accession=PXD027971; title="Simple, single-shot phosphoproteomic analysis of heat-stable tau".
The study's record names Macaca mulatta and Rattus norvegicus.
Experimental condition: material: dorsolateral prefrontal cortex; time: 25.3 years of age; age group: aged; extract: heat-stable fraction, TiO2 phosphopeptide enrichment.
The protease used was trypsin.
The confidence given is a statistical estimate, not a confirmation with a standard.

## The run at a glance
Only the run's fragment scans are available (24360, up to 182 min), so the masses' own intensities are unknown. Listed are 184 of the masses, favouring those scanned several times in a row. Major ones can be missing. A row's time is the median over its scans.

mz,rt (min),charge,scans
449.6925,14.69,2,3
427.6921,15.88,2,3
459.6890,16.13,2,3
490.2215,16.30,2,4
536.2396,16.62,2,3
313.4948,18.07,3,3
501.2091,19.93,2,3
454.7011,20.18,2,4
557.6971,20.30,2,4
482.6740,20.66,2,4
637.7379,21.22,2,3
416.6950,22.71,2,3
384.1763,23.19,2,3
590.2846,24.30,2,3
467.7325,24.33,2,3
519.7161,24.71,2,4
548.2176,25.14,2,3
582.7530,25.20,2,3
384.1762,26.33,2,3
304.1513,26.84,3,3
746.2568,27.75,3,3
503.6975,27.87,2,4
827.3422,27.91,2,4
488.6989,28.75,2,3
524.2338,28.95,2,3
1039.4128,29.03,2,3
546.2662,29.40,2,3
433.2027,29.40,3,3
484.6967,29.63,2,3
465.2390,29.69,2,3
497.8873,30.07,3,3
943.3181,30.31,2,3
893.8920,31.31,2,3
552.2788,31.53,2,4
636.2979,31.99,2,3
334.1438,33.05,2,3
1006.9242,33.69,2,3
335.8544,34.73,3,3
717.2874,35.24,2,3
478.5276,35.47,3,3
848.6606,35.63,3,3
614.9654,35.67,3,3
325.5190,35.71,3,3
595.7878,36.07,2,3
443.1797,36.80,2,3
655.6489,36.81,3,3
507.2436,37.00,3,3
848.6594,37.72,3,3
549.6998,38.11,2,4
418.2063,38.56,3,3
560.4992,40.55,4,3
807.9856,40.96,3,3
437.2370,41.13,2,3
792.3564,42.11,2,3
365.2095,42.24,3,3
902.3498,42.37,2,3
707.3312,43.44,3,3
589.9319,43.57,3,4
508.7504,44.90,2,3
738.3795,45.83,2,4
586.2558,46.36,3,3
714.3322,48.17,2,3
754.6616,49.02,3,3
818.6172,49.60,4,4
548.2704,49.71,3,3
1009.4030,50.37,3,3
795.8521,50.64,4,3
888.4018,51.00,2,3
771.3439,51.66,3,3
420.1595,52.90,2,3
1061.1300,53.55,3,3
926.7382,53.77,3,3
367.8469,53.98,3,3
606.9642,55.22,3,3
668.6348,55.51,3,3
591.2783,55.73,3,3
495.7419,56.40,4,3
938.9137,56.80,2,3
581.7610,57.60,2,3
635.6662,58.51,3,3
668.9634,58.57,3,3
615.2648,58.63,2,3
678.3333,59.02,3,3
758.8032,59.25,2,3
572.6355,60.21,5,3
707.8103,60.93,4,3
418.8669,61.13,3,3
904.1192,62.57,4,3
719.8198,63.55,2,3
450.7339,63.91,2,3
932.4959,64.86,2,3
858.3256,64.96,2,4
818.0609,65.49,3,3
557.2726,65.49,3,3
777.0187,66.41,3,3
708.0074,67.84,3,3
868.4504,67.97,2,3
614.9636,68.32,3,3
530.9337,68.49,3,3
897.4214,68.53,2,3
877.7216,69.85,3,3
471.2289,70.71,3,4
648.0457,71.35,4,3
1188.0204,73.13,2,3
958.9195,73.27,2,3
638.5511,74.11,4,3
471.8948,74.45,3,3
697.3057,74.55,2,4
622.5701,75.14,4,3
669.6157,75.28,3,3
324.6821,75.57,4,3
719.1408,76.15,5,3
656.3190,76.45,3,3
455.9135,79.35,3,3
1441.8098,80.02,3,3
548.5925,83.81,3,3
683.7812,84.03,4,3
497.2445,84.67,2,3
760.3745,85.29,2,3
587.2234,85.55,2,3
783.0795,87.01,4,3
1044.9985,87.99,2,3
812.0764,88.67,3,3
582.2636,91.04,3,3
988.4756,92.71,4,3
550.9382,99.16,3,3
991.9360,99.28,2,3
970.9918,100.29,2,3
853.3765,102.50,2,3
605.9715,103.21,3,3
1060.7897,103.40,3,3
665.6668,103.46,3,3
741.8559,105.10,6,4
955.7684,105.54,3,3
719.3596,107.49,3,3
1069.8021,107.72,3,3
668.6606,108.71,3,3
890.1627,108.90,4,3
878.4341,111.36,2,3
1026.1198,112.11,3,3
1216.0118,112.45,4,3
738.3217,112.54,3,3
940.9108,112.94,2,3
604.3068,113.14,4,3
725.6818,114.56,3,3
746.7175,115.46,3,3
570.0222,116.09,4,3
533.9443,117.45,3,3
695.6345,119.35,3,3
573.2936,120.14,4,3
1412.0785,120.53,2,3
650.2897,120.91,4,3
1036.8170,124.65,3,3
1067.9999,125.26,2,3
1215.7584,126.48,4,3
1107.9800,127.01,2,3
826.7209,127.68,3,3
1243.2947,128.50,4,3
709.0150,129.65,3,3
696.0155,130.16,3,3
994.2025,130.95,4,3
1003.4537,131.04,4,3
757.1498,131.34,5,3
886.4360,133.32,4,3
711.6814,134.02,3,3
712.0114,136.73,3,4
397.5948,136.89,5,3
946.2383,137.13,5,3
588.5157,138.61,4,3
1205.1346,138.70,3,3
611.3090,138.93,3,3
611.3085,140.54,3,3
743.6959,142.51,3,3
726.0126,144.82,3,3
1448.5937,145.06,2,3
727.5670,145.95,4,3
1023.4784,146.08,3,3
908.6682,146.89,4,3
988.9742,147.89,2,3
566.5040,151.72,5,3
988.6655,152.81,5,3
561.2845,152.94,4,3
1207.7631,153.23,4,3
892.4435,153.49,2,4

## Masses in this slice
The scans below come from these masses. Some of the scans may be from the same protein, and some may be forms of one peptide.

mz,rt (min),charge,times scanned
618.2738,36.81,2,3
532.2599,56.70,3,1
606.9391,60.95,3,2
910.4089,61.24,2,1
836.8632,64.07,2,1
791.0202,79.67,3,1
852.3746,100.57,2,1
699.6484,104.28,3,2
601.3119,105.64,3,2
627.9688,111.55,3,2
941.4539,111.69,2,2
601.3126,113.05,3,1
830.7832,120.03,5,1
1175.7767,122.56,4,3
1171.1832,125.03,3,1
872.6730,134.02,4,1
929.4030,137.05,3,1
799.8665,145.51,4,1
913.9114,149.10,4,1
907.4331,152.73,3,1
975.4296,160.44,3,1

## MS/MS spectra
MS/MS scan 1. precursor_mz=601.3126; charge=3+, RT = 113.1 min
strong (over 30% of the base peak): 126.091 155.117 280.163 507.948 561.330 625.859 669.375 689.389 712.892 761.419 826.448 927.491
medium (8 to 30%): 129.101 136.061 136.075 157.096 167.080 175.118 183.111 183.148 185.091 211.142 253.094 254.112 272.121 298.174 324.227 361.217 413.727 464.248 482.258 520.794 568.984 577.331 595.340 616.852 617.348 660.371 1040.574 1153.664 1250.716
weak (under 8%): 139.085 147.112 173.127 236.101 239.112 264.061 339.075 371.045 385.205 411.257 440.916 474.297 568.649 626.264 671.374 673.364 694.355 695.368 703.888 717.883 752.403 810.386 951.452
Ions assigned: 625.859 = y11 2+ | 927.491 = y8 | 712.892 = y13 2+ | 689.389 = y6 | 826.448 = y7 | 761.419 = y14 2+ | 669.375 = y12 2+ | 561.330 = y5 | 280.163 = b3-H3PO4 | 507.948 = y14 3+ | 185.091 = int PS | 183.111 = b2-H3PO4 | 157.096 = int PS-CO | 254.112 = int PSS-H2O | 1040.574 = y9 | 175.118 = y1 | 413.727 = y7 2+ | 211.142 = int LP | 520.794 = y9 2+ | 272.121 = int PSS | 167.080 = int PS-H2O | 253.094 = a2 | 660.371 = y12-H2O 2+ | 361.217 = y3 | 1250.716 = y11 | 464.248 = y8 2+ | 324.227 = int PLL | 183.148 = int LP-CO | 1153.664 = y10 | 577.331 = y10 2+ | 617.348 = y11-NH3 2+ | 298.174 = int LPS | 595.340 = int PSSPLL | 616.852 = y11-H2O 2+ | 482.258 = int PSSPL | 568.984 = precursor-H3PO4 3+ isotope | 474.297 = y4 | 752.403 = y14-H2O 2+ | 703.888 = y13-H2O 2+ | 568.649 = precursor-H3PO4 3+ | 411.257 = int SPLL | 671.374 = y6-H2O | 239.112 = int TH | 385.205 = int LPSS
Peptide: S[Phospho]LPSSPLLTHQSISVR 90%; SLPSS[Phospho]PLLTHQSISVR 5%
The site of the modification is ambiguous.
Source protein: Tetratricopeptide repeat, ankyrin repeat and coiled-coil containing 2 (TANC2, F6Z3C1)

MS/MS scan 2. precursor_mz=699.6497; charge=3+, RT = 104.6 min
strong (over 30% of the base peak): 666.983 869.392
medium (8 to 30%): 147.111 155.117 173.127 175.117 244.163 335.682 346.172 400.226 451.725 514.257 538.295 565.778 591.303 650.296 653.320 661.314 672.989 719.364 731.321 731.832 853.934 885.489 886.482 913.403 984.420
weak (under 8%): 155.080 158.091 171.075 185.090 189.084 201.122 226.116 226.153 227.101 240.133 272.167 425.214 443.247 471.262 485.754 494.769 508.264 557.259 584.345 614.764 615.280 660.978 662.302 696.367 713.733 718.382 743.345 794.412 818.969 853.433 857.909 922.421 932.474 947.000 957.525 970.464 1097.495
Ions assigned: 666.983 = precursor-H3PO4 3+ | 869.392 = y7 | 538.295 = y4 | 175.117 = y1 | 565.778 = b9-H3PO4 2+ | 731.321 = b12-H3PO4 2+ | 451.725 = b7-H3PO4 2+ | 514.257 = b4 | 984.420 = y8 | 335.682 = b5 2+ | 653.320 = y5 | 743.345 = y12-H3PO4 2+ | 1097.495 = y9 | 425.214 = y3 | 508.264 = b8-H3PO4 2+ | 614.764 = b9 2+ | 557.259 = b8 2+ | 158.091 = y1-NH3
Peptide: RELDRYS[Phospho]LDSEDLYSR 99%
Source protein: SH3 and multiple ankyrin repeat domains 2 (EGK_05888, G7NBN5)

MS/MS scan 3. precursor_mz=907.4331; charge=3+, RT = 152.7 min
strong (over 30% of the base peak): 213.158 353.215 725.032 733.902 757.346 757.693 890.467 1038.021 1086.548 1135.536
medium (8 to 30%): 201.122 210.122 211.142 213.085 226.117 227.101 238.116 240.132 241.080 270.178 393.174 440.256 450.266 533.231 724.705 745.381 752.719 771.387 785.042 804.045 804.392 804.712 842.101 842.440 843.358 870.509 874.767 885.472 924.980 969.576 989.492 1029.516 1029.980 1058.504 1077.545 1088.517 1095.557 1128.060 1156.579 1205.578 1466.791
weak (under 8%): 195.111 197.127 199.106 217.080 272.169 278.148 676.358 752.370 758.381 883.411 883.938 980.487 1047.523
Ions assigned: 1086.548 = y20-H3PO4 2+ | 890.467 = y16 2+ | 733.902 = y13 2+ | 353.215 = b4-H3PO4 | 1038.021 = y19-H3PO4 2+ | 213.158 = b2 | 1135.536 = y20 2+ | 969.576 = y9 | 924.980 = y17-H3PO4 2+ | 440.256 = y4 | 989.492 = y18-H3PO4 2+ | 211.142 = int LP | 843.358 = b8-H3PO4 | 450.266 = b5-H3PO4 | 227.101 = int PE | 874.767 = precursor-H3PO4 3+ | 870.509 = y8 | 270.178 = b3 | 1466.791 = y13 | 676.358 = b7-H3PO4 | 195.111 = int PP | 199.106 = int PE-CO | 217.080 = int SE | 272.169 = y2
Peptide: LVGT[Phospho]PPES[Phospho]PSEPREDVLGFLPAPR 99%
Source protein: Paralemmin 3 (PALM3, F7FV52)

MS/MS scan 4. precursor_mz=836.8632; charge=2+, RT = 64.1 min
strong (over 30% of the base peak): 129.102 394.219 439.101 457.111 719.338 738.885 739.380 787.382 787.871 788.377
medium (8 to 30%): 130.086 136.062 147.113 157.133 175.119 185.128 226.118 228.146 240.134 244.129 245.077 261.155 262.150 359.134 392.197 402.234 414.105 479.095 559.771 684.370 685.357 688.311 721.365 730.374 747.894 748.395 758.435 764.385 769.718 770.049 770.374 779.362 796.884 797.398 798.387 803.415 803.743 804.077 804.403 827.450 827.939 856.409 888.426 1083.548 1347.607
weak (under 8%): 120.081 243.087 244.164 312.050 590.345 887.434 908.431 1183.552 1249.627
Ions assigned: 788.377 = precursor-H3PO4 2+ isotope | 787.871 = precursor-H3PO4 2+ | 129.102 = y1-H2O | 787.382 = b7 | 394.219 = b4-H3PO4 | 719.338 = y6 | 228.146 = b2 | 1083.548 = y10-H3PO4 | 856.409 = b8-H3PO4 | 147.113 = y1 | 261.155 = y2 | 392.197 = y3 | 688.311 = b6 | 130.086 = y1-NH3 | 244.129 = y2-NH3 | 1347.607 = y12-H3PO4 | 590.345 = b6-H3PO4 | 887.434 = y8-H3PO4 | 1183.552 = b11-H3PO4
Peptide: RAPS[Phospho]PVVS[Phospho]PTEMNK 99%
Source protein: SH3 and multiple ankyrin repeat domains 2 (EGK_05888, G7NBN5)

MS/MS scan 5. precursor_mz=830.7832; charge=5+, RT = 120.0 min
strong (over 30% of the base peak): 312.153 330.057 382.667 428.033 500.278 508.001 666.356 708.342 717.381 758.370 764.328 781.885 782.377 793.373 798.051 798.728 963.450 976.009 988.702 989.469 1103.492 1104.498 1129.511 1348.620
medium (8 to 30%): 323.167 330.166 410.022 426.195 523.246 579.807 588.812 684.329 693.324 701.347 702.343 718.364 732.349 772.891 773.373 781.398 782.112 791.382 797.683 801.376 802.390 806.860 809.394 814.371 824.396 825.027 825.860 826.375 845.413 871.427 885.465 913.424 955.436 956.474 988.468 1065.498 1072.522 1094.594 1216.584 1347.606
Ions assigned: none
Peptide: unassigned

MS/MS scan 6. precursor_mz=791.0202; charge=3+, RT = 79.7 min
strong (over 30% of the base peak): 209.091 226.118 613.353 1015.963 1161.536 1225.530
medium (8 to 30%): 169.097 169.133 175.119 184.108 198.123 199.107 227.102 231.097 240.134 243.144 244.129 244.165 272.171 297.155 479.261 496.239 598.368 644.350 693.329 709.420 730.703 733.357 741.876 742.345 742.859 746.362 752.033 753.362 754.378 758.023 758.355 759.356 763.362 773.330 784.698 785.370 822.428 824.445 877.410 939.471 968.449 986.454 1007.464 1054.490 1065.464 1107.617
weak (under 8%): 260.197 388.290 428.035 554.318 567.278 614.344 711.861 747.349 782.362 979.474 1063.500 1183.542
Ions assigned: 226.118 = b2-NH3 | 1015.963 = y19-H3PO4 2+ | 758.355 = precursor-H3PO4 3+ | 939.471 = y8 | 1054.490 = y9 | 824.445 = y7 | 709.420 = y6 | 243.144 = b2 | 479.261 = int PGPNI | 388.290 = y3 | 1183.542 = y10 | 260.197 = y2
Peptide: NKPGPNIES[Phospho]GNEDDDSSFKIK 90%
Source protein: Eukaryotic translation initiation factor 5B (EIF5B, A0A5F7ZUP7)

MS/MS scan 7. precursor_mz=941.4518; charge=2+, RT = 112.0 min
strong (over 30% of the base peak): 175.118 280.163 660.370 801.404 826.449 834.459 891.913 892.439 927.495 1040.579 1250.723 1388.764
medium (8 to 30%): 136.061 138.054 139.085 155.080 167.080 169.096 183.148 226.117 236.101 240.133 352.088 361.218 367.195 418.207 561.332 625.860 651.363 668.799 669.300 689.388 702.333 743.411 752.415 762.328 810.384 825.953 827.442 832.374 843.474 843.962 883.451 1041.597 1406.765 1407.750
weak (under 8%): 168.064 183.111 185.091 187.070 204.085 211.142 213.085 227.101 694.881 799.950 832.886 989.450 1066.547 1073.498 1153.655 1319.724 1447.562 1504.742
Relative to scan 1, the neutral mass is about 79.97 Da heavier. Shared peaks include scan 1's y5, y6, y7, y8, y9, y10, y11 and y11 2+. Shifted by that mass, divided by the ion's charge: scan 1's y14 2+ to 801.404.
Ions assigned: 660.370 = y12-H3PO4 2+ | 927.495 = y8 | 280.163 = b3-H3PO4 | 1250.723 = y11 | 1040.579 = y9 | 826.449 = y7 | 175.118 = y1 | 801.404 = y14 2+ | 625.860 = y11 2+ | 689.388 = y6 | 752.415 = y14-H3PO4 2+ | 361.218 = y3 | 561.332 = y5 | 367.195 = b4-H3PO4 | 1406.765 = y13-H3PO4 | 352.088 = int PSS[Phospho] | 167.080 = int PS-H2O | 183.148 = int LP-CO | 183.111 = b2-H3PO4 | 1504.742 = y13 | 185.091 = int PS | 1319.724 = y12-H3PO4 | 1153.655 = y10 | 211.142 = int LP
Peptide: S[Phospho]LPSS[Phospho]PLLTHQSISVR 99%
Source protein: Tetratricopeptide repeat, ankyrin repeat and coiled-coil containing 2 (TANC2, F6Z3C1)

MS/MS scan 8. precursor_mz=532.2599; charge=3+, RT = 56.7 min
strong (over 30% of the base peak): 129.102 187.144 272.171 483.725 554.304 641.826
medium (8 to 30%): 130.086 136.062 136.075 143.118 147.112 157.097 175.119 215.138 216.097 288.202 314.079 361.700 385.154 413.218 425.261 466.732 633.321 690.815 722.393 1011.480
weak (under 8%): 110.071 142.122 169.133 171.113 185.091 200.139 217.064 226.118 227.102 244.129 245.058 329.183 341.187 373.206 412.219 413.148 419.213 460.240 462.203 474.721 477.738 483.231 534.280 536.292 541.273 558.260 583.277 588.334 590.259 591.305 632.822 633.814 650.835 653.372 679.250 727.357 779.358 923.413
Ions assigned: 187.144 = a2 | 641.826 = y12-H3PO4 2+ | 272.171 = y2 | 175.119 = y1 | 215.138 = b2 | 690.815 = y12 2+ | 413.218 = y8-H3PO4 2+ | 462.203 = y8 2+ | 591.305 = y11-H3PO4 2+ | 412.219 = b4-H2O | 534.280 = y10-H3PO4 2+ | 477.738 = y9-H3PO4 2+ | 341.187 = y3-H3PO4 | 329.183 = int ITN | 583.277 = y10 2+ | 923.413 = y8 | 779.358 = y6
Peptide: TITNLEGSPSRS[Phospho]PR 85%; TITNLEGS[Phospho]PSRSPR 5%
The site of the modification is ambiguous.
Source protein: ELKS/RAB6-interacting/CAST family member 2 (ERC2, A0A5F7ZCQ1)

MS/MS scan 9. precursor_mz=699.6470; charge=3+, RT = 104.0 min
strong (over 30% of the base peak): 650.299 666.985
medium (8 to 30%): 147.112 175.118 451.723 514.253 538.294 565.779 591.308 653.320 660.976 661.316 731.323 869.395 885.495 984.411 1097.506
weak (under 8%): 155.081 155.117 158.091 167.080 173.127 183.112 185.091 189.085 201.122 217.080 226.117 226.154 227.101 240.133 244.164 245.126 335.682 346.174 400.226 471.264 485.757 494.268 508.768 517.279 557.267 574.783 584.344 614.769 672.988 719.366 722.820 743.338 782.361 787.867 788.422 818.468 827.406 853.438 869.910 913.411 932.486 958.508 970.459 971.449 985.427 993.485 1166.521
The same precursor as scan 2. Recurring here: scan 2's b5 2+, b9 2+, y1, y4, y5, y7, y8 and y9.
Ions assigned: 666.985 = precursor-H3PO4 3+ | 565.779 = b9-H3PO4 2+ | 869.395 = y7 | 538.294 = y4 | 175.118 = y1 | 451.723 = b7-H3PO4 2+ | 731.323 = b12-H3PO4 2+ | 984.411 = y8 | 653.320 = y5 | 514.253 = b4 | 1097.506 = y9 | 614.769 = b9 2+ | 245.126 = y2-NH3 | 158.091 = y1-NH3 | 782.361 = y6 | 217.080 = int SE | 1166.521 = y10-H3PO4 | 743.338 = y12-H3PO4 2+ | 335.682 = b5 2+ | 787.867 = b13-H3PO4 2+ | 189.085 = int SE-CO
Peptide: RELDRYS[Phospho]LDSEDLYSR 99%
Source protein: SH3 and multiple ankyrin repeat domains 2 (EGK_05888, G7NBN5)

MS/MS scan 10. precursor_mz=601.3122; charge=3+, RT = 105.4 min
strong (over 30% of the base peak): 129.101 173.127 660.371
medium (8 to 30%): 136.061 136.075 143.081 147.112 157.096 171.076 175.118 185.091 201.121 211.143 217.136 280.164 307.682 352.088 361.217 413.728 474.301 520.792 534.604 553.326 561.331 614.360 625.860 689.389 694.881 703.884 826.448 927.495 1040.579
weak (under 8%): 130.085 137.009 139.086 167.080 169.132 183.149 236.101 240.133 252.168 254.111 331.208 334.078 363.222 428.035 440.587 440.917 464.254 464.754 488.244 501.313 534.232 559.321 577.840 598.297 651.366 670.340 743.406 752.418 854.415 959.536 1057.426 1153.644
The same precursor as scan 1, but 8 min earlier. A modification may sit on another residue here, which would move the fragments between the two sites. Shared peaks include scan 1's y6, y7, y7 2+, y8, y8 2+, y9, y9 2+ and y11 2+.
Ions assigned: 173.127 = a2 | 660.371 = y12-H3PO4 2+ | 689.389 = y6 | 561.331 = y5 | 927.495 = y8 | 280.164 = b3-H2O | 175.118 = y1 | 625.860 = y11 2+ | 1040.579 = y9 | 201.121 = b2 | 826.448 = y7 | 413.728 = y7 2+ | 534.604 = y14 3+ | 185.091 = int PS | 352.088 = int PSS[Phospho] | 361.217 = y3 | 703.884 = y13-H3PO4 2+ | 157.096 = int PS-CO | 520.792 = y9 2+ | 474.301 = y4 | 211.143 = int LP | 167.080 = int PS-H2O | 183.149 = int LP-CO | 334.078 = int PSS[Phospho]-H2O | 752.418 = y14-H3PO4 2+ | 464.254 = y8 2+
Peptide: SLPSS[Phospho]PLLTHQSISVR 95%
Source protein: Tetratricopeptide repeat, ankyrin repeat and coiled-coil containing 2 (TANC2, F6Z3C1)

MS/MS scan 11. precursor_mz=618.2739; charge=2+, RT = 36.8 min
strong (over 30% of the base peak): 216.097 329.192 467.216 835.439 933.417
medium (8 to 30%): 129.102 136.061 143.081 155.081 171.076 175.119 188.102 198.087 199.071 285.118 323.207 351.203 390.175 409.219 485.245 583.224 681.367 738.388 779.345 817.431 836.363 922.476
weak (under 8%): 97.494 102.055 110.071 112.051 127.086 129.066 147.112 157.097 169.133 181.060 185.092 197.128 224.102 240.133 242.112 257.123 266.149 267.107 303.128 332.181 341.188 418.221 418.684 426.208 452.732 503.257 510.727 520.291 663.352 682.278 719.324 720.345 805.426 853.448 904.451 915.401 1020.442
Ions assigned: 216.097 = b2 | 835.439 = y9-H3PO4 | 329.192 = y3 | 933.417 = y9 | 467.216 = y9 2+ | 199.071 = b2-NH3 | 390.175 = y7 2+ | 188.102 = a2 | 681.367 = y7-H3PO4 | 198.087 = b2-H2O | 738.388 = y8-H3PO4 | 285.118 = b3-H2O | 779.345 = y7 | 155.081 = int PG | 836.363 = y8 | 922.476 = y10-H3PO4 | 485.245 = y5-H3PO4 | 583.224 = y5 | 175.119 = y1 | 351.203 = int PGPV | 418.221 = y9-H3PO4 2+ | 157.097 = int SP-CO | 185.092 = int SP | 224.102 = int SPG-H2O | 510.727 = y10 2+ | 418.684 = y8 2+ | 303.128 = b3 | 169.133 = int PV-CO | 1020.442 = y10 | 127.086 = int PG-CO | 197.128 = int PV | 915.401 = y9-H2O | 341.188 = y7-H3PO4 2+ | 242.112 = int SPG
Peptide: NTSPGPVSS[Phospho]PGR 80%; NTSPGPVS[Phospho]SPGR 15%
The site of the modification is ambiguous.
Source protein: Proline rich 36 (PRR36, F7AVI8)

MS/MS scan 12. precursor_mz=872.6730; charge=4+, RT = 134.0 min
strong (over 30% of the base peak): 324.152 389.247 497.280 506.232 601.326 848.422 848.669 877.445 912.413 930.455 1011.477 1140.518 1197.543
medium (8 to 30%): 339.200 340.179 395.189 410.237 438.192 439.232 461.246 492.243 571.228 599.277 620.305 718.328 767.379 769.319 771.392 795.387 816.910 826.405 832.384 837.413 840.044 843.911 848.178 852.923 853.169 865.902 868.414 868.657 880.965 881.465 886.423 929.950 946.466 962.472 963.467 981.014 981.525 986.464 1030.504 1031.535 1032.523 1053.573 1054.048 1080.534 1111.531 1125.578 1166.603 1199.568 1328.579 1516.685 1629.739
Ions assigned: 506.232 = b4 | 912.413 = b8 | 601.326 = y5 | 848.422 = precursor-H3PO4 4+ isotope | 848.669 = precursor-H3PO4 4+ 2nd isotope | 1197.543 = b11 | 389.247 = y3 | 1011.477 = b9 | 1140.518 = b10 | 868.414 = precursor-NH3 4+ | 881.465 = y15-H3PO4 2+ isotope | 848.178 = precursor-H3PO4 4+ | 865.902 = y14 2+ | 492.243 = int NLTY | 816.910 = y14-H3PO4 2+ | 1031.535 = y18-H3PO4 2+ | 1328.579 = b12 | 880.965 = y15-H3PO4 2+ | 986.464 = b18 2+ | 929.950 = y15 2+ | 1629.739 = b15 | 599.277 = b11 2+ | 1516.685 = b14 | 771.392 = y7-H3PO4 | 826.405 = y21 3+ | 767.379 = b21 3+ | 1125.578 = y20-H3PO4 2+ | 620.305 = y15 3+ | 981.014 = y17-H3PO4 2+ | 1080.534 = y18 2+ | 962.472 = y25 3+
Peptide: [Acetyl]-SYGRPPPDVEGMTSLKVDNLTYRTS[Phospho]PDTLR 90%; [Acetyl]-SYGRPPPDVEGMTSLKVDNLTYRT[Phospho]SPDTLR 5%
The site of the modification is ambiguous.
Source protein: Serine/arginine-rich splicing factor 2 (Srsf2, Q6PDU1, Rattus norvegicus)

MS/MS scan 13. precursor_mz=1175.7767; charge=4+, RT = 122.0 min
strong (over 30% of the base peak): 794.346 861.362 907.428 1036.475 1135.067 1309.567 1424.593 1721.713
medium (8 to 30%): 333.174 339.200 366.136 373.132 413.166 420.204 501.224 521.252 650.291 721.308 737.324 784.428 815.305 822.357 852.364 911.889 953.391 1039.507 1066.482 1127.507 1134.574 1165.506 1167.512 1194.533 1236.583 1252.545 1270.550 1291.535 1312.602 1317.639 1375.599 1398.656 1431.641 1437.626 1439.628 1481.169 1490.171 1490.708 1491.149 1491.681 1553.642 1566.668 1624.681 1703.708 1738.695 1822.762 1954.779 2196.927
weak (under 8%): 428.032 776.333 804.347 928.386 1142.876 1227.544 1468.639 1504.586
Ions assigned: none
Peptide: no peptide assigned

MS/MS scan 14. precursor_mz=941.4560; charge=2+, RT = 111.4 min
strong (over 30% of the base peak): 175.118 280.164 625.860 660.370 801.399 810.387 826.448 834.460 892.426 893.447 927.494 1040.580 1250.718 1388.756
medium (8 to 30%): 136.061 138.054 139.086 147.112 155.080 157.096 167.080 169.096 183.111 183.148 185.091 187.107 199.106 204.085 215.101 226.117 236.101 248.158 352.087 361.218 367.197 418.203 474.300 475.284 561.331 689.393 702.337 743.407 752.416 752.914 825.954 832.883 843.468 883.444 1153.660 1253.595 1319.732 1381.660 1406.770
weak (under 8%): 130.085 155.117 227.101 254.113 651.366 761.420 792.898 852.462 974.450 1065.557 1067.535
Same precursor as scan 7. Shared peaks include that scan's y6, y7, y8, y9, y10, y11, y11 2+ and y14 2+.
Ions assigned: 660.370 = y12-H3PO4 2+ | 927.494 = y8 | 280.164 = b3-H3PO4 | 1250.718 = y11 | 1040.580 = y9 | 826.448 = y7 | 625.860 = y11 2+ | 175.118 = y1 | 801.399 = y14 2+ | 187.107 = int SV | 752.914 = y14-H3PO4 2+ isotope | 361.218 = y3 | 689.393 = y6 | 752.416 = y14-H3PO4 2+ | 561.331 = y5 | 1406.770 = y13-H3PO4 | 367.197 = b4-H3PO4 | 185.091 = int PS | 352.087 = int PSS[Phospho] | 167.080 = int PS-H2O | 183.111 = b2-H3PO4 | 1153.660 = y10 | 169.096 = int SV-H2O | 157.096 = int PS-CO | 1319.732 = y12-H3PO4 | 474.300 = y4
Peptide: S[Phospho]LPSS[Phospho]PLLTHQSISVR 90%
Source protein: Tetratricopeptide repeat, ankyrin repeat and coiled-coil containing 2 (TANC2, F6Z3C1)

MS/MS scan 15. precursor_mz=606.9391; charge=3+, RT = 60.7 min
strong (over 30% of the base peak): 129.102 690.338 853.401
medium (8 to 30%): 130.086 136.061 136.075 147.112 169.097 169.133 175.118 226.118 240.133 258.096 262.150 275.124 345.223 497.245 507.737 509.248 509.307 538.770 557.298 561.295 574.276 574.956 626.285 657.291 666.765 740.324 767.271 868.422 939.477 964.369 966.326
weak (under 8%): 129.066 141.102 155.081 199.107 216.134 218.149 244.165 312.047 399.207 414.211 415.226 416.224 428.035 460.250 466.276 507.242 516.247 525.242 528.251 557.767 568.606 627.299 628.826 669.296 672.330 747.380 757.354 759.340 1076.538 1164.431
Ions assigned: 853.401 = y7 | 690.338 = y6 | 345.223 = y3 | 561.295 = y5 | 175.118 = y1 | 626.285 = b5-H3PO4 | 574.276 = precursor-H3PO4 3+ | 136.075 = imm. Y | 497.245 = b4-H3PO4 | 740.324 = b6-H3PO4 | 868.422 = b7-H3PO4 | 516.247 = b8-H3PO4 2+ | 414.211 = b3 | 460.250 = y4 | 672.330 = y6-H2O
Peptide: RQET[Phospho]ENKYETDLGR 99%
Source protein: SH3 and multiple ankyrin repeat domains 2 (EGK_05888, G7NBN5)

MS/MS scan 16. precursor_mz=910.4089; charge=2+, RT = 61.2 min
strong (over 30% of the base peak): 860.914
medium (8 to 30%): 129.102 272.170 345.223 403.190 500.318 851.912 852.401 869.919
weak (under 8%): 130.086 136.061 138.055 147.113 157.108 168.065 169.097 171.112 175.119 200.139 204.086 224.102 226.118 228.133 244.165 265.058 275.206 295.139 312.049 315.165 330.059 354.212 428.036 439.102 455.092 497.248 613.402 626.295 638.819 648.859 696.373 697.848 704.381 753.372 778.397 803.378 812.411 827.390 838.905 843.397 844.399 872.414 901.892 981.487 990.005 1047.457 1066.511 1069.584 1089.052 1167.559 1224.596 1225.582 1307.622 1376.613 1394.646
Ions assigned: 860.914 = precursor-H3PO4 2+ | 345.223 = y3 | 175.119 = y1 | 1376.613 = b11-H3PO4 | 497.248 = b4-H3PO4 | 171.112 = int LG | 1224.596 = y10 | 157.108 = y1-H2O | 1307.622 = y11-H3PO4 | 626.295 = b5-H3PO4 | 981.487 = y8
Peptide: RQET[Phospho]ENKYETDLGR selected as M+1 85%
Source protein: SH3 and multiple ankyrin repeat domains 2 (EGK_05888, G7NBN5)

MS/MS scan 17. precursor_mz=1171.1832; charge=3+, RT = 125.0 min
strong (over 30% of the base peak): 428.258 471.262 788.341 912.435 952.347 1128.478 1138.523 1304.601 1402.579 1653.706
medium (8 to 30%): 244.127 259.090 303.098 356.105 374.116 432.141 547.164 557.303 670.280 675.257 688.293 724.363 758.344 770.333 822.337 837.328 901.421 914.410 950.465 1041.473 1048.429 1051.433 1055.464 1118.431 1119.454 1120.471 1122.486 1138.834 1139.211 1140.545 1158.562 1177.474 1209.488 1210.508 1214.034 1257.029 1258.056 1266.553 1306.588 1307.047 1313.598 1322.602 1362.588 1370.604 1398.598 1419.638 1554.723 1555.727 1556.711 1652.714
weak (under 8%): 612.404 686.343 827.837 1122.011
Ions assigned: 1304.601 = y12-H3PO4 | 1138.523 = y10 | 912.435 = y8 | 1402.579 = y12 | 428.258 = y4 | 788.341 = b6 | 1128.478 = y21-H3PO4 2+ | 1140.545 = b10-H2O | 901.421 = b7 | 770.333 = b6-H2O | 1177.474 = y21 2+ | 1158.562 = b10 | 1556.711 = y14-H3PO4 | 1055.464 = b19 2+ | 1419.638 = y13-H3PO4 | 557.303 = y5 | 1257.029 = y24-H3PO4 2+ | 1313.598 = y25-H3PO4 2+ | 303.098 = b2 | 374.116 = int EED | 244.127 = int DK | 675.257 = b5 | 356.105 = int EED-H2O | 259.090 = int EE | 1041.473 = y9 | 1362.588 = y25 2+ | 547.164 = b4 | 432.141 = b3 | 827.837 = y14 2+ | 686.343 = y6
Peptide: [Acetyl]-MEEDKLLSAVPEEGDATHDPS[Phospho]PEPEEEPGVR 90%
Source protein: Pleckstrin and Sec7 domain containing 2 (PSD2, A0A5F7Z8H2)

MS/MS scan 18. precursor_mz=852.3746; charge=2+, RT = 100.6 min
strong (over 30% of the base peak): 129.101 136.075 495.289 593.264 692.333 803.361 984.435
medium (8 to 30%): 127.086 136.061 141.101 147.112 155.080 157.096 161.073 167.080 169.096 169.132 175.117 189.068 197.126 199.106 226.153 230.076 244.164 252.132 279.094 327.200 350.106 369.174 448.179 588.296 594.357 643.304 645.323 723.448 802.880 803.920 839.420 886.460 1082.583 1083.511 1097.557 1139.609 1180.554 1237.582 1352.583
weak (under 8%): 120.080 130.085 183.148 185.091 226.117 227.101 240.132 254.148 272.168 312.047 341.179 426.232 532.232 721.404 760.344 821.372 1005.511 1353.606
Ions assigned: 593.264 = y5 | 136.075 = imm. Y | 984.435 = y8 | 129.101 = y1-H2O | 495.289 = y5-H3PO4 | 803.361 = y7-H2O | 692.333 = y6 | 886.460 = y8-H3PO4 | 244.164 = y2 | 1180.554 = y10 | 169.132 = int PV-CO | 161.073 = a2 | 1237.582 = y11 | 155.080 = int GP | 189.068 = b2 | 279.094 = int YD | 327.200 = y3-H3PO4 | 1082.583 = y10-H3PO4 | 350.106 = int PAT[Phospho] | 226.153 = y2-H2O | 169.096 = int PA | 1083.511 = y9 | 197.126 = int PV | 594.357 = y6-H3PO4 | 147.112 = y1 | 1139.609 = y11-H3PO4 | 141.101 = int PA-CO | 369.174 = int DGPV | 127.086 = int GP-CO | 588.296 = int PVYEV | 130.085 = y1-NH3 | 254.148 = int GPV | 821.372 = y7
Peptide: GMYDGPVYEVPAT[Phospho]PK 99%
Source protein: Dihydropyrimidinase-related protein 1 (CRMP1, F7BMS3)

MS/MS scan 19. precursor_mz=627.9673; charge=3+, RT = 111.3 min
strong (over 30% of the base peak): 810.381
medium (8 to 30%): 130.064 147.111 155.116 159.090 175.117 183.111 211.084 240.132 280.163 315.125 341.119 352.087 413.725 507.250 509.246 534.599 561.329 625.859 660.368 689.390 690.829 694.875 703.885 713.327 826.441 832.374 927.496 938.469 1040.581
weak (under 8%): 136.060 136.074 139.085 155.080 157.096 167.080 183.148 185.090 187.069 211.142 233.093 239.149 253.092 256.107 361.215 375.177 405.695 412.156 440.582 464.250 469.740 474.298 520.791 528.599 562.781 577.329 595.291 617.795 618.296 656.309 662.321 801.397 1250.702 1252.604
Same neutral mass as scan 7, at another charge. Shared peaks include that scan's y5, y6, y7, y8, y9, y11, y11 2+ and y14 2+.
Ions assigned: 660.368 = y12-H3PO4 2+ | 280.163 = b3-H3PO4 | 625.859 = y11 2+ | 534.599 = y14 3+ | 689.390 = y6 | 561.329 = y5 | 927.496 = y8 | 175.117 = y1 | 1040.581 = y9 | 826.441 = y7 | 413.725 = y7 2+ | 352.087 = int PSS[Phospho] | 703.885 = y13-H3PO4 2+ | 183.111 = b2-H3PO4 | 361.215 = y3 | 253.092 = a2 | 520.791 = y9 2+ | 801.397 = y14 2+ | 474.298 = y4 | 464.250 = y8 2+ | 577.329 = y10 2+ | 1250.702 = y11
Peptide: S[Phospho]LPSS[Phospho]PLLTHQSISVR 95%
Source protein: Tetratricopeptide repeat, ankyrin repeat and coiled-coil containing 2 (TANC2, F6Z3C1)

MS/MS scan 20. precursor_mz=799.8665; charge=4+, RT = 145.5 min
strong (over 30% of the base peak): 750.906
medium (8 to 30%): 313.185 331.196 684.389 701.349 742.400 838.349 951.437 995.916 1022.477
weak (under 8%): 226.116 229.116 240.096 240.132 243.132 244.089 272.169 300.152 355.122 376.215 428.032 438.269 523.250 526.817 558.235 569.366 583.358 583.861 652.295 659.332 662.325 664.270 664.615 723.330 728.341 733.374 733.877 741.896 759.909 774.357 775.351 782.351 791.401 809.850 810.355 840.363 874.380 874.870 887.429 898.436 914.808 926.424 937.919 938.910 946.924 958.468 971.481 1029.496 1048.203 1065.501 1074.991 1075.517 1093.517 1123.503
Ions assigned: 838.349 = y7 | 995.916 = b18 2+ | 951.437 = y8 | 1022.477 = y9 | 1093.517 = y10 | 723.330 = y6 | 874.380 = b16 2+ | 774.357 = y7-CH4SO | 810.355 = b15 2+ isotope | 652.295 = y5 | 809.850 = b15 2+ | 659.332 = y6-CH4SO | 946.924 = b18-H3PO4 2+ | 523.250 = y4 | 1123.503 = b21 2+ | 775.351 = precursor-H3PO4 4+ | 664.270 = b18 3+ | 376.215 = y3 | 1075.517 = b10-H3PO4 | 300.152 = int DLA
Peptide: KKSEPSS[Phospho]PDHGSSTIEQDLAALDAEM[Oxidation]TQK 45%; KKS[Phospho]EPSSPDHGSSTIEQDLAALDAEM[Oxidation]TQK 15%; KKSEPS[Phospho]SPDHGSSTIEQDLAALDAEM[Oxidation]TQK 10%; KKSEPSSPDHGSS[Phospho]TIEQDLAALDAEM[Oxidation]TQK 5%
The site of the modification is ambiguous.
Source protein: 1-phosphatidylinositol 4,5-bisphosphate phosphodiesterase (PLCB1, F6ZKL2), if the peptide is right

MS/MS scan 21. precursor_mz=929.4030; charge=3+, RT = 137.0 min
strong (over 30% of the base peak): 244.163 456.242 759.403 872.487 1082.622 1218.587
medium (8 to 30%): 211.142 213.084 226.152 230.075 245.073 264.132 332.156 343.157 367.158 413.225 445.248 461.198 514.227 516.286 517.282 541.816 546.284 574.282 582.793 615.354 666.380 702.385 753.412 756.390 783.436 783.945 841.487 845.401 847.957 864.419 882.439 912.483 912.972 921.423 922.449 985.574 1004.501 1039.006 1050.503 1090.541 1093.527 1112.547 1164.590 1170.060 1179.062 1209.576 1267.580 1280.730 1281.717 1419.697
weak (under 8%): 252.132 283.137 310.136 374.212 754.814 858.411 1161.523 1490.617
Ions assigned: 759.403 = y9 | 872.487 = y10 | 1082.622 = y12 | 516.286 = y6 | 702.385 = y8 | 1280.730 = y14 | 541.816 = y12 2+ | 1267.580 = y24-H3PO4 2+ | 615.354 = y7 | 514.227 = b5 | 367.158 = b4 | 912.483 = y18 2+ | 445.248 = y5 | 985.574 = y11 | 1004.501 = y20-H3PO4 2+ | 847.957 = y17 2+ | 783.436 = y16 2+ | 310.136 = int PPD | 374.212 = y4 | 1161.523 = y22-H3PO4 2+ | 252.132 = b3
Peptide: GPPDFS[Phospho]S[Phospho]DEEREPTPILGSVAAAAGR 90%
Source protein: Thymopoietin (TMPO, F7HAU0)

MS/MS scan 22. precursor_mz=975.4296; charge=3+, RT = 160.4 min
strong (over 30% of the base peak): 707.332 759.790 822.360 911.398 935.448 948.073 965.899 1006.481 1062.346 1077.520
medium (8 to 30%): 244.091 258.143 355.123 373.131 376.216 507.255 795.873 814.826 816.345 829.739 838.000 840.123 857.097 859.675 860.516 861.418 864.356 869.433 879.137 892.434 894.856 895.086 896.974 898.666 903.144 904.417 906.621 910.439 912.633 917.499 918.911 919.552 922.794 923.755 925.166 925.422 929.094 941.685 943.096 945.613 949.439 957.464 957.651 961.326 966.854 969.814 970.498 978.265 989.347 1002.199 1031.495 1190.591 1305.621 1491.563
Ions assigned: 1006.481 = y9 | 1077.520 = y10 | 935.448 = y8 | 822.360 = y7 | 707.332 = y6 | 376.216 = y3 | 355.123 = int EQD-H2O | 1190.591 = y11 | 1305.621 = y12 | 507.255 = y4 | 373.131 = int EQD | 258.143 = y2-NH3 | 1491.563 = b14
Peptide: SEPSS[Phospho]PDHGSSTIEQDLAALDAEMTQK 35%; S[Phospho]EPSSPDHGSSTIEQDLAALDAEMTQK 20%; SEPS[Phospho]SPDHGSSTIEQDLAALDAEMTQK 15%; SEPSSPDHGS[Phospho]STIEQDLAALDAEMTQK 5%
The site of the modification is ambiguous.
Source protein: 1-phosphatidylinositol 4,5-bisphosphate phosphodiesterase (PLCB1, F6ZKL2), if the peptide is right

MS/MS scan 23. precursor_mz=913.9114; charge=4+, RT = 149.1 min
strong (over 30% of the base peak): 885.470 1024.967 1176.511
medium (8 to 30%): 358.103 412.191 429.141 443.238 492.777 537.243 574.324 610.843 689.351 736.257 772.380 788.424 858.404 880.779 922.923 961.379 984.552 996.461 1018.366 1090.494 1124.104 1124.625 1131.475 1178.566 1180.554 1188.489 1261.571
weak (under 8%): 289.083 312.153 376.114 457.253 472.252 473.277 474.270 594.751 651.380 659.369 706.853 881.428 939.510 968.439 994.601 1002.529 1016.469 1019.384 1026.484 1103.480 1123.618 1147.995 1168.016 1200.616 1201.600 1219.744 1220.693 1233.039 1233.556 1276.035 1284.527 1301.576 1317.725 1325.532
Ions assigned: 1024.967 = y21 2+ | 1176.511 = y24 2+ | 1188.489 = b12 | 736.257 = b6 | 1090.494 = y22 2+ | 858.404 = y18 2+ | 984.552 = y9 | 772.380 = y16 2+ | 922.923 = y19 2+ | 1261.571 = y26 2+ | 1131.475 = b11 | 412.191 = b4-H3PO4 | 961.379 = b9 | 996.461 = y20 2+ | 492.777 = y9 2+ | 1147.995 = y23 2+ | 594.751 = b12 2+ | 1103.480 = a11 | 1301.576 = b13 | 706.853 = y15 2+ | 1233.039 = y25 2+ | 1168.016 = y24-NH3 2+ | 1016.469 = y21-NH3 2+ | 1284.527 = b13-NH3
Peptide: ARDS[Phospho]PEPGAGLGIGDMGFEGDMGAAGGDGELGSPLRR 90%
Source protein: Pleckstrin and Sec7 domain containing 2 (PSD2, A0A5F7Z8H2)

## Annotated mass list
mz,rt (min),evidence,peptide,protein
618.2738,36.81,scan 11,NTSPGPVSS[Phospho]PGR (site uncertain),PRR36
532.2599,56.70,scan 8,TITNLEGSPSRS[Phospho]PR (site uncertain),ERC2
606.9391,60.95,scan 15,RQET[Phospho]ENKYETDLGR,SH3 and multiple ankyrin repeat domains 2 (G7NBN5)
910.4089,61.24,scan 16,RQET[Phospho]ENKYETDLGR selected as M+1,SH3 and multiple ankyrin repeat domains 2 (G7NBN5)
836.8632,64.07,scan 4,RAPS[Phospho]PVVS[Phospho]PTEMNK,SH3 and multiple ankyrin repeat domains 2 (G7NBN5)
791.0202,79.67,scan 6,NKPGPNIES[Phospho]GNEDDDSSFKIK,EIF5B
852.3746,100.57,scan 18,GMYDGPVYEVPAT[Phospho]PK,CRMP1
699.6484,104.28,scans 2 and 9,RELDRYS[Phospho]LDSEDLYSR,SH3 and multiple ankyrin repeat domains 2 (G7NBN5)
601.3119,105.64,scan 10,SLPSS[Phospho]PLLTHQSISVR,TANC2
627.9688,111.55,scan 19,S[Phospho]LPSS[Phospho]PLLTHQSISVR,TANC2
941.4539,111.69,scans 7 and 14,S[Phospho]LPSS[Phospho]PLLTHQSISVR,TANC2
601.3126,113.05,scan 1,S[Phospho]LPSSPLLTHQSISVR (site uncertain),TANC2
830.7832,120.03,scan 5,unlabelled,-
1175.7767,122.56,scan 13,unlabelled,-
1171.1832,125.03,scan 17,[Acetyl]-MEEDKLLSAVPEEGDATHDPS[Phospho]PEPEEEPGVR,PSD2
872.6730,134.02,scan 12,[Acetyl]-SYGRPPPDVEGMTSLKVDNLTYRTS[Phospho]PDTLR (site uncertain),Srsf2
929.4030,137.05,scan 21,GPPDFS[Phospho]S[Phospho]DEEREPTPILGSVAAAAGR,TMPO
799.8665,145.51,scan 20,KKSEPSS[Phospho]PDHGSSTIEQDLAALDAEM[Oxidation]TQK (only a guess),"PLCB1, if the peptide is right"
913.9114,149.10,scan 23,ARDS[Phospho]PEPGAGLGIGDMGFEGDMGAAGGDGELGSPLRR,PSD2
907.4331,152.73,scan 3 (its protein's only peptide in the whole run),LVGT[Phospho]PPES[Phospho]PSEPREDVLGFLPAPR,PALM3 (rests on one peptide)
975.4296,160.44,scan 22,SEPSS[Phospho]PDHGSSTIEQDLAALDAEMTQK (only a guess),"PLCB1, if the peptide is right"

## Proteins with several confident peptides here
- Scans 2, 4, 9, 15 and 16: 3 peptides of SH3 and multiple ankyrin repeat domains 2 (EGK_05888, G7NBN5). These scans cover residues 947-962, 1268-1281 and 1699-1712 of its 1842 residues.
- Scans 17 and 23: 2 peptides of Pleckstrin and Sec7 domain containing 2 (PSD2, A0A5F7Z8H2). These scans cover residues 51-81 and 238-274 of its 821 residues.